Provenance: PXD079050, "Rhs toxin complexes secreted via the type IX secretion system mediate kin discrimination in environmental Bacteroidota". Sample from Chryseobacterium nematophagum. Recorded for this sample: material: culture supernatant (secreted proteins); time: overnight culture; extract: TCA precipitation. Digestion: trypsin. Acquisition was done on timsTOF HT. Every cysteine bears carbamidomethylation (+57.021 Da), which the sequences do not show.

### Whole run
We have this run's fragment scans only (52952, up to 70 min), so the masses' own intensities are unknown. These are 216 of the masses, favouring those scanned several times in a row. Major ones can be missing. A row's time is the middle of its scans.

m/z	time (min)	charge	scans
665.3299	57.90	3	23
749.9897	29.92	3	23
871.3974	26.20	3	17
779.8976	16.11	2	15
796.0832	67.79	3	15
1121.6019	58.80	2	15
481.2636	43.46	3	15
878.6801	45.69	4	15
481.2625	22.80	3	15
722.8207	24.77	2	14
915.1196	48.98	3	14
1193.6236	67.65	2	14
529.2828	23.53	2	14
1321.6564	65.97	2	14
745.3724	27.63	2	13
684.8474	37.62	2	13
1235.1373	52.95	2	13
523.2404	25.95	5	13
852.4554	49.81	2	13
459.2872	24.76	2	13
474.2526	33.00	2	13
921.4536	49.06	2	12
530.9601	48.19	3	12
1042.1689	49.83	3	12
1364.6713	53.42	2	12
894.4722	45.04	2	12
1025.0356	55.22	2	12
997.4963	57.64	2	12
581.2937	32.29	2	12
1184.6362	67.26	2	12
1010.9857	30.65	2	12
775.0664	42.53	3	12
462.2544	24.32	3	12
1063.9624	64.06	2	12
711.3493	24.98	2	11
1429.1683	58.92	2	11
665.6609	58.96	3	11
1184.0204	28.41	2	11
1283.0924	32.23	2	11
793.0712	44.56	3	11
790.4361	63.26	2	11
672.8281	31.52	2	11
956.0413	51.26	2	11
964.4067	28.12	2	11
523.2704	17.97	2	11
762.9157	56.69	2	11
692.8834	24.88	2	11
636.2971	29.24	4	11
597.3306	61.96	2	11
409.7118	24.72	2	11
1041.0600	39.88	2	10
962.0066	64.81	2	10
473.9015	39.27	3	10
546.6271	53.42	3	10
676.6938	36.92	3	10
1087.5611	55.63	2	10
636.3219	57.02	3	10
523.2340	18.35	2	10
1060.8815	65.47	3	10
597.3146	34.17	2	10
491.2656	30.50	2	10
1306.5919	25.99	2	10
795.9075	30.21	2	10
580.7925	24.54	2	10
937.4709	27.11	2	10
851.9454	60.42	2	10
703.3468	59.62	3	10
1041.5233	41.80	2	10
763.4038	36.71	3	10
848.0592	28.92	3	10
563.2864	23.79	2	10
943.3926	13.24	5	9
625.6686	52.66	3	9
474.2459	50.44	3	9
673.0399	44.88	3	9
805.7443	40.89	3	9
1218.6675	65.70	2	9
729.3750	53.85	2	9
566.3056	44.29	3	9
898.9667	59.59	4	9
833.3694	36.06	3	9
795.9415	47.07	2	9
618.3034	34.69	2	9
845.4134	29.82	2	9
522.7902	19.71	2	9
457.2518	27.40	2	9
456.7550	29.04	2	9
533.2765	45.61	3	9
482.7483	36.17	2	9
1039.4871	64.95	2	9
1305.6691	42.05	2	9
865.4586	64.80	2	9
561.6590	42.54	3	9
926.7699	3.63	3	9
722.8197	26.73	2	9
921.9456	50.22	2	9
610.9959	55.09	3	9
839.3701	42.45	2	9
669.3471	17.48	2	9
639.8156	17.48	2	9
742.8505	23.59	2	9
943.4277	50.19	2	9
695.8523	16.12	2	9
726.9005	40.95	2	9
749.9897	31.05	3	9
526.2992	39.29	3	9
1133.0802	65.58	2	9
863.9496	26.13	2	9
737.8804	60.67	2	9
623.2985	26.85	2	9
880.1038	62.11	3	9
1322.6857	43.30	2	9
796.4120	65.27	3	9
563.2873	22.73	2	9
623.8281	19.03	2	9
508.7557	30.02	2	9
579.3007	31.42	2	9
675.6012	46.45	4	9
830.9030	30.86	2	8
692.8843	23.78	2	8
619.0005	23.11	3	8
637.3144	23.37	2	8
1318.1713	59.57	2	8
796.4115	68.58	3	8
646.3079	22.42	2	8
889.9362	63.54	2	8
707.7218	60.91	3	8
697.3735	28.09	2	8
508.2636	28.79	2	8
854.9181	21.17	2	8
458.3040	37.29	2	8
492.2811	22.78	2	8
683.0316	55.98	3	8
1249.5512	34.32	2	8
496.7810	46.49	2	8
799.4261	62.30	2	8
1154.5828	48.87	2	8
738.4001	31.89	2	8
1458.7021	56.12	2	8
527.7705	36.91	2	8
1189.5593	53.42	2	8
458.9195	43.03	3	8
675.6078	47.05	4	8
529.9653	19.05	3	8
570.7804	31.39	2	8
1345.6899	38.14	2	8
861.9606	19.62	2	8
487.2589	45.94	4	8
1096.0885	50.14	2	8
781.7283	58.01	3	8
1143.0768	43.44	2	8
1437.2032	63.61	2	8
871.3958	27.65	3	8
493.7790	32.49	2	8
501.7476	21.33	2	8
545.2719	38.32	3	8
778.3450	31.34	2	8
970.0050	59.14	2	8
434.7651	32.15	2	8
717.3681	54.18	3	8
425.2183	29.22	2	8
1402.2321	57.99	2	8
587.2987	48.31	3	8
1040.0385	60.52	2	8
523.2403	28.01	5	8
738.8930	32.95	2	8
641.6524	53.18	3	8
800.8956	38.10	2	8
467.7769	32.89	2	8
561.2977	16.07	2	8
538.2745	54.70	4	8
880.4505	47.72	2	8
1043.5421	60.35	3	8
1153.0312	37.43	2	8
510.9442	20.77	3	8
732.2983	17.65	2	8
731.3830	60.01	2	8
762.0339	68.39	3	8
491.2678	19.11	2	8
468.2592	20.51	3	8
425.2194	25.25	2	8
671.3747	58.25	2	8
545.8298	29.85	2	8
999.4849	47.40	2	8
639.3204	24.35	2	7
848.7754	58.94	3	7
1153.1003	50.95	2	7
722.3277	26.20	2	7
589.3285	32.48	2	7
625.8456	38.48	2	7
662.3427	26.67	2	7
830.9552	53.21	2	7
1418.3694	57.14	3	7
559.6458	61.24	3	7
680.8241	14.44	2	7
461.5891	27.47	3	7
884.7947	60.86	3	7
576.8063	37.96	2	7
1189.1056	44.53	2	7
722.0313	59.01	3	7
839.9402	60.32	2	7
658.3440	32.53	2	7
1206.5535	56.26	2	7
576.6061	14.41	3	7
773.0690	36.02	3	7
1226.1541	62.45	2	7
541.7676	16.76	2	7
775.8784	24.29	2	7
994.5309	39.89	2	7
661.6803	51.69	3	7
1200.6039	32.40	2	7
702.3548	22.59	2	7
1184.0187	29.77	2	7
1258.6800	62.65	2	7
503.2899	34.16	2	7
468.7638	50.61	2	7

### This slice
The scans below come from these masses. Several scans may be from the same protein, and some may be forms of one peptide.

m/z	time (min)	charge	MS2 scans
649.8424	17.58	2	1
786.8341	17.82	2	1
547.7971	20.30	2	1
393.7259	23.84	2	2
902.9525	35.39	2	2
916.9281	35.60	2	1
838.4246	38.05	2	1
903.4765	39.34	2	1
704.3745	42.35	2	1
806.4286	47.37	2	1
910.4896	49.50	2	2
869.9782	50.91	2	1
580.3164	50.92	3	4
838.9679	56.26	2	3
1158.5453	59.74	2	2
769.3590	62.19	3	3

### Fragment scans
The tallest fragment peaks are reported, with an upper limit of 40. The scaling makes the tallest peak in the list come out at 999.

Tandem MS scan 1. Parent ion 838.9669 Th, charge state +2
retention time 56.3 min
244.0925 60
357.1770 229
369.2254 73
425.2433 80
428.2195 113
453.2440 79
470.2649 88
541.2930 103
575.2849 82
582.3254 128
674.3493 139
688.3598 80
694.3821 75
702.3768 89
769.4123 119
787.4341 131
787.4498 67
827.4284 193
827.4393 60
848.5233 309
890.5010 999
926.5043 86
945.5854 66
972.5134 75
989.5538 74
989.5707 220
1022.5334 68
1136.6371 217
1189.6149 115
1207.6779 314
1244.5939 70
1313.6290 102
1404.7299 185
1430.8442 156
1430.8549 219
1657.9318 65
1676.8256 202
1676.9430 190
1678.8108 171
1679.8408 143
Assignments:
| m/z | ion |
|---|---|
| 694.3821 | y6 |
| 890.5010 | y8 |
| 989.5707 | y9 |
| 1136.6371 | y10 |
| 1207.6779 | y11 |
| 357.1770 | b3 |
| 470.2649 | b4 |
| 541.2930 | b5 |
| 688.3598 | b6 |
| 787.4341 | b7 |
| 769.4123 | b7-H2O |
| 244.0925 | internal-NE |
Hits:
1. INEIAFVPVVGEVYK (prob. 90%)

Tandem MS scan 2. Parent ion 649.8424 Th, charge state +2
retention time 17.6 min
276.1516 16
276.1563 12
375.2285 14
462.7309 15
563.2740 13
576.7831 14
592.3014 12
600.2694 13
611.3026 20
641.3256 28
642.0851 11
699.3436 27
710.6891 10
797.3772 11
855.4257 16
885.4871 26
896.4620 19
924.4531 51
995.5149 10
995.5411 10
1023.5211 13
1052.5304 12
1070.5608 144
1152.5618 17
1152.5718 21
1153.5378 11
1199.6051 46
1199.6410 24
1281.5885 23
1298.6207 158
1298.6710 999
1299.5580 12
Assignments:
| m/z | ion |
|---|---|
| 276.1563 | y2 |
| 375.2285 | y3 |
| 885.4871 | y7 |
| 1070.5608 | y9 |
| 1199.6051 | y10 |
| 699.3436 | b6 |
| 924.4531 | b8 |
| 462.7309 | b8(2+) |
| 1023.5211 | b9 |
| 1152.5618 | b10 |
| 576.7831 | b10(2+) |
| 995.5149 | y8-H2O |
| 896.4620 | a8 |
| 641.3256 | parent-NH3(2+) |
| 1298.6710 | parent |
Hits:
1. VEGQERPQVEK (prob. 99%)

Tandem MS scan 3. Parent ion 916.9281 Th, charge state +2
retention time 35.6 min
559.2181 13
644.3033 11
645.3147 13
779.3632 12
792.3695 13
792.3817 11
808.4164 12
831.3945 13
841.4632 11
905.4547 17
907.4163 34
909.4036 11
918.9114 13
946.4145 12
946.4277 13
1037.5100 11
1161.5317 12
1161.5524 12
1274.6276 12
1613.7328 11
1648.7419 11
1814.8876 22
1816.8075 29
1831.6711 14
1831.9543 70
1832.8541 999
Assignments:
| m/z | ion |
|---|---|
| 645.3147 | y6 |
| 831.3945 | y7 |
| 946.4145 | y8 |
| 1161.5524 | y10 |
| 1274.6276 | y11 |
| 559.2181 | b4 |
Hits:
1. WNEEISKDWGGQPMR (prob. 90%)

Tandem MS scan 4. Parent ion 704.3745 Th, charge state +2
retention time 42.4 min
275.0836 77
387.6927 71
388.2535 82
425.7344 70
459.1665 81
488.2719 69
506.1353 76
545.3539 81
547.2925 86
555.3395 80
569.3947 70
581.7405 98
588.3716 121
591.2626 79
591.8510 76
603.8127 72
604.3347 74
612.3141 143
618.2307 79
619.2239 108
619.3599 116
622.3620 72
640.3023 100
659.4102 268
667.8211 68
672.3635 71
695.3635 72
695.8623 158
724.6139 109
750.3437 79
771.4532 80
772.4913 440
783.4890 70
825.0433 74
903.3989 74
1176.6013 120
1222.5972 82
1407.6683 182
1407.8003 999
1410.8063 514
Assignments:
| m/z | ion |
|---|---|
| 388.2535 | y4 |
| 588.3716 | y6 |
| 659.4102 | y7 |
| 772.4913 | y8 |
| 275.0836 | b3 |
| 459.1665 | b5-CH4SO |
| 618.2307 | b6-H2O |
| 903.3989 | b9-H2O |
| 695.3635 | parent-H2O(2+) |
| 695.8623 | parent-NH3(2+) |
Hits:
1. CGGTM(ox)LLATVVAAK (prob. 90%)

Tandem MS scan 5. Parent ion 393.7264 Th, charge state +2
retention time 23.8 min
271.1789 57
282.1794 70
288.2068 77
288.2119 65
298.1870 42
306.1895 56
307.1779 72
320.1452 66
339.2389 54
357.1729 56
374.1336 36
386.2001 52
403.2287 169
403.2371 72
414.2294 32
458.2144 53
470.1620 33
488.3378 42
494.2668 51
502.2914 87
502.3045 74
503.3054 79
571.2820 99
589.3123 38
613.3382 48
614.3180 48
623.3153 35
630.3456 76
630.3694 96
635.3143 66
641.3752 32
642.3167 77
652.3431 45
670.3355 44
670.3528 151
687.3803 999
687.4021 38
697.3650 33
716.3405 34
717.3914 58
Assignments:
| m/z | ion |
|---|---|
| 288.2068 | y2 |
| 403.2287 | y3 |
| 502.3045 | y4 |
| 630.3456 | y5 |
| 687.3803 | y6 |
| 271.1789 | y2-NH3 |
| 386.2001 | y3-NH3 |
| 613.3382 | y5-NH3 |
| 670.3528 | y6-NH3 |
Hits:
1. VGQVDLR (prob. 99%)

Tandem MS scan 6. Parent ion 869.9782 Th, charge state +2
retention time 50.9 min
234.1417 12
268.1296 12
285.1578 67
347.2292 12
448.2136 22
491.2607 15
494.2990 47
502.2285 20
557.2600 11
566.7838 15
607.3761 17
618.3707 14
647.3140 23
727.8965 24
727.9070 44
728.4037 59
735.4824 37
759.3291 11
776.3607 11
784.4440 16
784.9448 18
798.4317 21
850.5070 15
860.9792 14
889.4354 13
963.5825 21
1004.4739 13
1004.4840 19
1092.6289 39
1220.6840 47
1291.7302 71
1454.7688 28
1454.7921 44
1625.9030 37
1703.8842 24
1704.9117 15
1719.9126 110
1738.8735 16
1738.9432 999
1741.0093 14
Assignments:
| m/z | ion |
|---|---|
| 234.1417 | y2 |
| 347.2292 | y3 |
| 494.2990 | y4 |
| 607.3761 | y5 |
| 735.4824 | y6 |
| 850.5070 | y7 |
| 963.5825 | y8 |
| 1092.6289 | y9 |
| 1220.6840 | y10 |
| 1291.7302 | y11 |
| 1454.7921 | y12 |
| 727.8965 | y12(2+) |
| 784.4440 | y13(2+) |
| 285.1578 | b3 |
| 448.2136 | b4 |
| 647.3140 | b6 |
| 776.3607 | b7 |
| 889.4354 | b8 |
| 1004.4739 | b9 |
| 566.7838 | b10(2+) |
| 268.1296 | b3-NH3 |
| 502.2285 | b5-NH3 |
| 759.3291 | b7-NH3 |
| 860.9792 | parent-H2O(2+) |
| 1738.9432 | parent |
| 784.9448 | y13(2+) iso1 |
Hits:
1. NGIYAQELDKIFLSK (prob. 99%)

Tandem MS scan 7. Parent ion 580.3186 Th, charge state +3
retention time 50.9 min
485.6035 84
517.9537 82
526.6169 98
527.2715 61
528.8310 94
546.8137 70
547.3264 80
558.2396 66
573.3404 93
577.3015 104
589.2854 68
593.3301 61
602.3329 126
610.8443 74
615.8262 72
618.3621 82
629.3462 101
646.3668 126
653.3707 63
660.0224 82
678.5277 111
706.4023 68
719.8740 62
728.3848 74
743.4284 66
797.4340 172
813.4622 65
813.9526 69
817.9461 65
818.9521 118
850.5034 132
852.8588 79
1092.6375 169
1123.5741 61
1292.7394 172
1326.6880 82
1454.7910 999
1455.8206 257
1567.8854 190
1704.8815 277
The same neutral mass as scan 6, in a different charge state and at about the same time. The peaks in common include that scan's y7, y9 and y12.
Assignments:
| m/z | ion |
|---|---|
| 850.5034 | y7 |
| 1092.6375 | y9 |
| 546.8137 | y9(2+) |
| 610.8443 | y10(2+) |
| 646.3668 | y11(2+) |
| 1454.7910 | y12 |
| 485.6035 | y12(3+) |
| 1567.8854 | y13 |
| 602.3329 | y10-NH3(2+) |
Hits:
1. NGIYAQELDKIFLSK (prob. 90%)

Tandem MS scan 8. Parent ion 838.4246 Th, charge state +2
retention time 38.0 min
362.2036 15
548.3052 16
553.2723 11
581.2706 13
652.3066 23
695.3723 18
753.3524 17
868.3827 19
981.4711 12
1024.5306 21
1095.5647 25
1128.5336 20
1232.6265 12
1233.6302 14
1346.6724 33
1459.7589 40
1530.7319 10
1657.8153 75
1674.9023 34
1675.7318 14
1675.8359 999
Assignments:
| m/z | ion |
|---|---|
| 362.2036 | y3 |
| 548.3052 | y5 |
| 695.3723 | y6 |
| 1024.5306 | y9 |
| 1095.5647 | y10 |
| 1232.6265 | y11 |
| 1346.6724 | y12 |
| 1459.7589 | y13 |
| 581.2706 | b5 |
| 652.3066 | b6 |
| 753.3524 | b7 |
| 868.3827 | b8 |
| 981.4711 | b9 |
| 1128.5336 | b10 |
| 553.2723 | a5 |
| 1675.8359 | parent |
| 1233.6302 | y11 iso1 |
Hits:
1. TDINHATDLFSVNTK (prob. 99%)

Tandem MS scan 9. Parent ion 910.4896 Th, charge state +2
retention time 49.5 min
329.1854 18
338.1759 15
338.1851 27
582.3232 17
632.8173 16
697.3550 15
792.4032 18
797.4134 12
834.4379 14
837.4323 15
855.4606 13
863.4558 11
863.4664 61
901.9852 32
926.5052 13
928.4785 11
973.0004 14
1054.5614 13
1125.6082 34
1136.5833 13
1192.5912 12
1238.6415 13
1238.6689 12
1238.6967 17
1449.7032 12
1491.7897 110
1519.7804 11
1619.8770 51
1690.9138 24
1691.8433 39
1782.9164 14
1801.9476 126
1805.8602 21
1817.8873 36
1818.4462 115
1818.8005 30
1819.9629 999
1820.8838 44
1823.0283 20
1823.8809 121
Assignments:
| m/z | ion |
|---|---|
| 338.1851 | y2 |
| 863.4664 | y7 |
| 1238.6415 | y10 |
| 1491.7897 | y13 |
| 1619.8770 | y14 |
| 1690.9138 | y15 |
| 329.1854 | b3 |
| 582.3232 | b6 |
| 697.3550 | b7 |
| 1054.5614 | b10 |
| 837.4323 | y15-NH3(2+) |
| 901.9852 | parent-NH3(2+) |
| 1819.9629 | parent |
Hits:
1. EAKPGVDFLPLTVDYR (prob. 99%)

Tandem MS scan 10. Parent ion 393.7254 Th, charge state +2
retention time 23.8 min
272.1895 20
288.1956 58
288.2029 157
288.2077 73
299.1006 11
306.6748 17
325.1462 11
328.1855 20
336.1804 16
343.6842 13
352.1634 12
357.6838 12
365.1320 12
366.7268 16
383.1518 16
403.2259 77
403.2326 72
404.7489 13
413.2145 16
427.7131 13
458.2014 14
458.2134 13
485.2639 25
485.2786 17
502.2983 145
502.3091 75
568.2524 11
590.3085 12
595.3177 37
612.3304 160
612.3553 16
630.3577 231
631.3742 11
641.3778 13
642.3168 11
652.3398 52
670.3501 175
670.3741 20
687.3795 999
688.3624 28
The same precursor as scan 5 and at about the same time. The peaks in common include that scan's y2, y3, y4, y5 and y6.
Assignments:
| m/z | ion |
|---|---|
| 288.2029 | y2 |
| 403.2326 | y3 |
| 502.2983 | y4 |
| 630.3577 | y5 |
| 687.3795 | y6 |
| 612.3304 | b6 |
| 306.6748 | y5-H2O(2+) |
| 670.3501 | y6-NH3 |
| 328.1855 | internal-VDL |
Hits:
1. VGQVDLR (prob. 99%)

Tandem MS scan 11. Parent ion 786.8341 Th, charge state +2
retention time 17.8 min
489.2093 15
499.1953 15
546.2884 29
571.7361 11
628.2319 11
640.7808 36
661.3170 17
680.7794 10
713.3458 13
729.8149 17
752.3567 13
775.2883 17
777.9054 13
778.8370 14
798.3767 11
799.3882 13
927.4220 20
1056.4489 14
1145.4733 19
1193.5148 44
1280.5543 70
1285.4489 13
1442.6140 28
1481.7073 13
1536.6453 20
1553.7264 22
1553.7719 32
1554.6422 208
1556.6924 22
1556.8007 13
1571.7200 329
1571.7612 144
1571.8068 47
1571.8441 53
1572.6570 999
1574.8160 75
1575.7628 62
Assignments:
| m/z | ion |
|---|---|
| 546.2884 | y4 |
| 661.3170 | y5 |
| 798.3767 | y6 |
| 927.4220 | y7 |
| 1056.4489 | y8 |
| 1193.5148 | y9 |
| 1280.5543 | y10 |
| 640.7808 | y10(2+) |
| 775.2883 | b6 |
| 1285.4489 | b10 |
| 499.1953 | b4-H2O |
| 628.2319 | b5-H2O |
| 1572.6570 | parent |
Hits:
1. EYSHEEHDEEIR (prob. 90%)

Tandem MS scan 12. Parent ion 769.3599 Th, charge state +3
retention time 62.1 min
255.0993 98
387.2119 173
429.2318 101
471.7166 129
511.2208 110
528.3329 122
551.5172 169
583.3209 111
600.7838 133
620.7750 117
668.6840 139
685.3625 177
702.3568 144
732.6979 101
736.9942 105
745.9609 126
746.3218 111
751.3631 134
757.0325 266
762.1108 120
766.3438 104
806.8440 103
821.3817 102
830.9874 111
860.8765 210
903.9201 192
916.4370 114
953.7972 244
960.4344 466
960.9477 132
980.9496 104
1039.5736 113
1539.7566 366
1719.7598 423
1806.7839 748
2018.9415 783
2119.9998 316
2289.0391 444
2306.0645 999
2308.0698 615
Assignments:
| m/z | ion |
|---|---|
| 746.3218 | y13(2+) |
| 1719.7598 | y15 |
| 1806.7839 | y16 |
| 960.4344 | y17(2+) |
| 2018.9415 | y18 |
| 2119.9998 | y19 |
| 702.3568 | b6 |
| 2306.0645 | parent |
| 429.2318 | internal-LSDI |
Hits:
1. WTVLSDILGDEDHLGDMDFK (prob. 90%)

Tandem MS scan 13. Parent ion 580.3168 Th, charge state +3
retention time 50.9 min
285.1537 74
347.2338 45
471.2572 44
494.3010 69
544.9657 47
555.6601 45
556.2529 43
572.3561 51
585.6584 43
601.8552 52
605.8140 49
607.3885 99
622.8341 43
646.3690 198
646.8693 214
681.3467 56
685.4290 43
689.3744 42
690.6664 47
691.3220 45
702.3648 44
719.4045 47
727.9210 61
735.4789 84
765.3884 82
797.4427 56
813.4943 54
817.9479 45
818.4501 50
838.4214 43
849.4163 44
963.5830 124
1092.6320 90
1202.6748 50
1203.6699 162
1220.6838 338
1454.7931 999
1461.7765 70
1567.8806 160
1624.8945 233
The same precursor as scan 7 and at about the same time. Recurring here: that scan's y9, y11(2+), y12 and y13.
Assignments:
| m/z | ion |
|---|---|
| 347.2338 | y3 |
| 494.3010 | y4 |
| 607.3885 | y5 |
| 735.4789 | y6 |
| 963.5830 | y8 |
| 1092.6320 | y9 |
| 1220.6838 | y10 |
| 646.3690 | y11(2+) |
| 1454.7931 | y12 |
| 1567.8806 | y13 |
| 1624.8945 | y14 |
| 285.1537 | b3 |
| 1202.6748 | y10-H2O |
| 1203.6699 | y10-NH3 |
| 646.8693 | y11(2+) iso1 |
Hits:
1. NGIYAQELDKIFLSK (prob. 99%)

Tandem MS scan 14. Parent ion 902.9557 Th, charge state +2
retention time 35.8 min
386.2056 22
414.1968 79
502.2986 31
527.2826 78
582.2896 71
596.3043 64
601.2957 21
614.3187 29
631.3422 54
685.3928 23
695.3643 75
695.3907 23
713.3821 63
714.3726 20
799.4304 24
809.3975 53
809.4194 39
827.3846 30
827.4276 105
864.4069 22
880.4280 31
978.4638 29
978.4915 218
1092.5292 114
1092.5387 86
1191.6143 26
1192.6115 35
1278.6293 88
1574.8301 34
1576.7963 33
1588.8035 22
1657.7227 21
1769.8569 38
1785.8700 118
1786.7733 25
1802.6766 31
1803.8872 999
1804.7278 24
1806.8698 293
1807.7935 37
Assignments:
| m/z | ion |
|---|---|
| 502.2986 | y4 |
| 631.3422 | y5 |
| 978.4915 | y8 |
| 1092.5292 | y9 |
| 1191.6143 | y10 |
| 596.3043 | y10(2+) |
| 1278.6293 | y11 |
| 1576.7963 | y14 |
| 414.1968 | b4 |
| 527.2826 | b5 |
| 614.3187 | b6 |
| 713.3821 | b7 |
| 827.4276 | b8 |
| 864.4069 | y7-NH3 |
| 695.3643 | b7-H2O |
| 809.4194 | b8-H2O |
| 386.2056 | a4 |
| 685.3928 | a7 |
| 799.4304 | a8 |
| 1192.6115 | y10 iso1 |
Hits:
1. IDGQLSVNPSYENLQK (prob. 99%)

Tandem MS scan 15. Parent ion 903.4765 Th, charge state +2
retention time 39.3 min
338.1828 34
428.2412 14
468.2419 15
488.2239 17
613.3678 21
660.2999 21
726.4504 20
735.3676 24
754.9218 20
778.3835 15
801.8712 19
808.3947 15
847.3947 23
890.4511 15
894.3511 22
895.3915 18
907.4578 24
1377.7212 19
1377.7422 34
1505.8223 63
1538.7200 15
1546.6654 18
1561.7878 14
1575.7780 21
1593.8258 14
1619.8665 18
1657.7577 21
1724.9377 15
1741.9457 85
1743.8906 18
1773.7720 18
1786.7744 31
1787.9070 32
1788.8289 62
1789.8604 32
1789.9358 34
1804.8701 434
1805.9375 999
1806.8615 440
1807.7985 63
Assignments:
| m/z | ion |
|---|---|
| 338.1828 | y2 |
| 808.3947 | y7 |
| 907.4578 | y8 |
| 1377.7212 | y12 |
| 1505.8223 | y13 |
| 1619.8665 | y14 |
| 890.4511 | y8-NH3 |
| 1805.9375 | parent |
Hits:
1. WNKPIM(ox)IVQGGIDYR (prob. 90%)

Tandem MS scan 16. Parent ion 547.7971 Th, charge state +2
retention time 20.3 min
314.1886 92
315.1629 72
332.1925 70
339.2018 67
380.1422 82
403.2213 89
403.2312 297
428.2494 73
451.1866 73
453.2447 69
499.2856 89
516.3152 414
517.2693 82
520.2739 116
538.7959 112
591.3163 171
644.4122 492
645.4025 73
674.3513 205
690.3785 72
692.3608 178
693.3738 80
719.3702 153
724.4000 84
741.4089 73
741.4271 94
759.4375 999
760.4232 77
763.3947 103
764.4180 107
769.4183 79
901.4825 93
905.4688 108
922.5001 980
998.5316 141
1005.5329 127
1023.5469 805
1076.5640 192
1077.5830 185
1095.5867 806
Assignments:
| m/z | ion |
|---|---|
| 332.1925 | y3 |
| 403.2312 | y4 |
| 516.3152 | y5 |
| 644.4122 | y6 |
| 759.4375 | y7 |
| 922.5001 | y8 |
| 1023.5469 | y9 |
| 451.1866 | b4 |
| 692.3608 | b6 |
| 763.3947 | b7 |
| 315.1629 | y3-NH3 |
| 499.2856 | y5-NH3 |
| 741.4271 | y7-H2O |
| 905.4688 | y8-NH3 |
| 453.2447 | y8-NH3(2+) |
| 1005.5329 | y9-H2O |
| 674.3513 | b6-H2O |
| 538.7959 | parent-H2O(2+) |
| 428.2494 | internal-DKLA |
| 520.2739 | internal-YDKL |
Hits:
1. ATYDKLAQGK (prob. 99%)

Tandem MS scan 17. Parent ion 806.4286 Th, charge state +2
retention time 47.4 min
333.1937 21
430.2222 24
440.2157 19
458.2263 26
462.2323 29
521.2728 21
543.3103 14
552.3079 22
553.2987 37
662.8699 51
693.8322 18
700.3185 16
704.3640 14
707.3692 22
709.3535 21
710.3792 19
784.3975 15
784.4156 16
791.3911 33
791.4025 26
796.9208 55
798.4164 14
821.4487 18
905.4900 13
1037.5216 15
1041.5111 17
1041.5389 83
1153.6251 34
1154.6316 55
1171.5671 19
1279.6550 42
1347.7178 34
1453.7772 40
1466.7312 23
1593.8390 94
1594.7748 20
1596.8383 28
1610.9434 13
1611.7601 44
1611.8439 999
Assignments:
| m/z | ion |
|---|---|
| 333.1937 | y2 |
| 462.2323 | y3 |
| 704.3640 | y5 |
| 791.3911 | y6 |
| 1041.5389 | y8 |
| 521.2728 | y8(2+) |
| 1154.6316 | y9 |
| 662.8699 | y11(2+) |
| 1453.7772 | y12 |
| 458.2263 | b5 |
| 821.4487 | b8 |
| 1037.5216 | b10 |
| 1279.6550 | b12 |
| 440.2157 | b5-H2O |
| 553.2987 | b6-H2O |
| 1611.8439 | parent |
Hits:
1. GTEGLLHISEIEWK (prob. 99%)

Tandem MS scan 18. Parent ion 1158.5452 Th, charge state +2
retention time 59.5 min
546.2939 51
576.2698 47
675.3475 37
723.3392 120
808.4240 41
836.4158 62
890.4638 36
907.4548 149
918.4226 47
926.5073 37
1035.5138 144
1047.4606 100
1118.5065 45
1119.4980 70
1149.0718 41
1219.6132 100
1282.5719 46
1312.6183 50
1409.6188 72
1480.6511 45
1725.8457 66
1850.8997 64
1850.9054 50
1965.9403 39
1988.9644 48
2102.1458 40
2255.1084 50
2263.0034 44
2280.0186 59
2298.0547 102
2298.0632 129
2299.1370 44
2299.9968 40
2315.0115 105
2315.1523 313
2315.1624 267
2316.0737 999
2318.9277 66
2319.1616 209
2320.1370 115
Assignments:
| m/z | ion |
|---|---|
| 546.2939 | y4 |
| 918.4226 | y7 |
| 1047.4606 | y8 |
| 1118.5065 | y9 |
| 1409.6188 | y11 |
| 1480.6511 | y12 |
| 576.2698 | b5 |
| 723.3392 | b6 |
| 836.4158 | b7 |
| 907.4548 | b8 |
| 1035.5138 | b9 |
| 808.4240 | a7 |
| 2316.0737 | parent |
Hits:
1. AVFEEFLAQYAENEEELER (prob. 99%)

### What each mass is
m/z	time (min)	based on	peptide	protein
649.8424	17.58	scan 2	VEGQERPQVEK	pnp
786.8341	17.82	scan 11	EYSHEEHDEEIR	pnp
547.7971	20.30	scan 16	ATYDKLAQGK	S9 family peptidase (A0A3M7LCC1)
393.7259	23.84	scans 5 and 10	VGQVDLR	S9 family peptidase (A0A3M7LCC1)
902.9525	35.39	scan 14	IDGQLSVNPSYENLQK	pnp
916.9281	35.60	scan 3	WNEEISKDWGGQPMR	S9 family peptidase (A0A3M7LCC1)
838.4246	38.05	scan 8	TDINHATDLFSVNTK	S9 family peptidase (A0A3M7LCC1)
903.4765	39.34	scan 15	WNKPIM(ox)IVQGGIDYR	S9 family peptidase (A0A3M7LCC1)
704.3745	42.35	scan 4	CGGTM(ox)LLATVVAAK	pnp
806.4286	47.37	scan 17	GTEGLLHISEIEWK	pnp
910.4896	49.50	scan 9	EAKPGVDFLPLTVDYR	pnp
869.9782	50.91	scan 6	NGIYAQELDKIFLSK	S9 family peptidase (A0A3M7LCC1)
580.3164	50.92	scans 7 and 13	NGIYAQELDKIFLSK	S9 family peptidase (A0A3M7LCC1)
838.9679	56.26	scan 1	INEIAFVPVVGEVYK	pnp
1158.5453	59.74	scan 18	AVFEEFLAQYAENEEELER	pnp
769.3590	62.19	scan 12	WTVLSDILGDEDHLGDMDFK	pnp

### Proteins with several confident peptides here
- Scans 1, 2, 4, 9, 11, 12, 14, 17 and 18: 9 peptides of Polyribonucleotide nucleotidyltransferase (pnp, A0A3M7LB78). These scans cover residues 38-67, 160-175, 237-248, 278-296, 483-502, 623-637, 655-668 and 714-724 of its 735 residues.
- Scans 3, 5, 6, 7, 8, 10, 13, 15 and 16: 6 peptides of S9 family peptidase (D1632_08400, A0A3M7LCC1). These scans cover residues 49-55, 89-103, 372-386, 399-408, 487-501 and 597-611 of its 664 residues.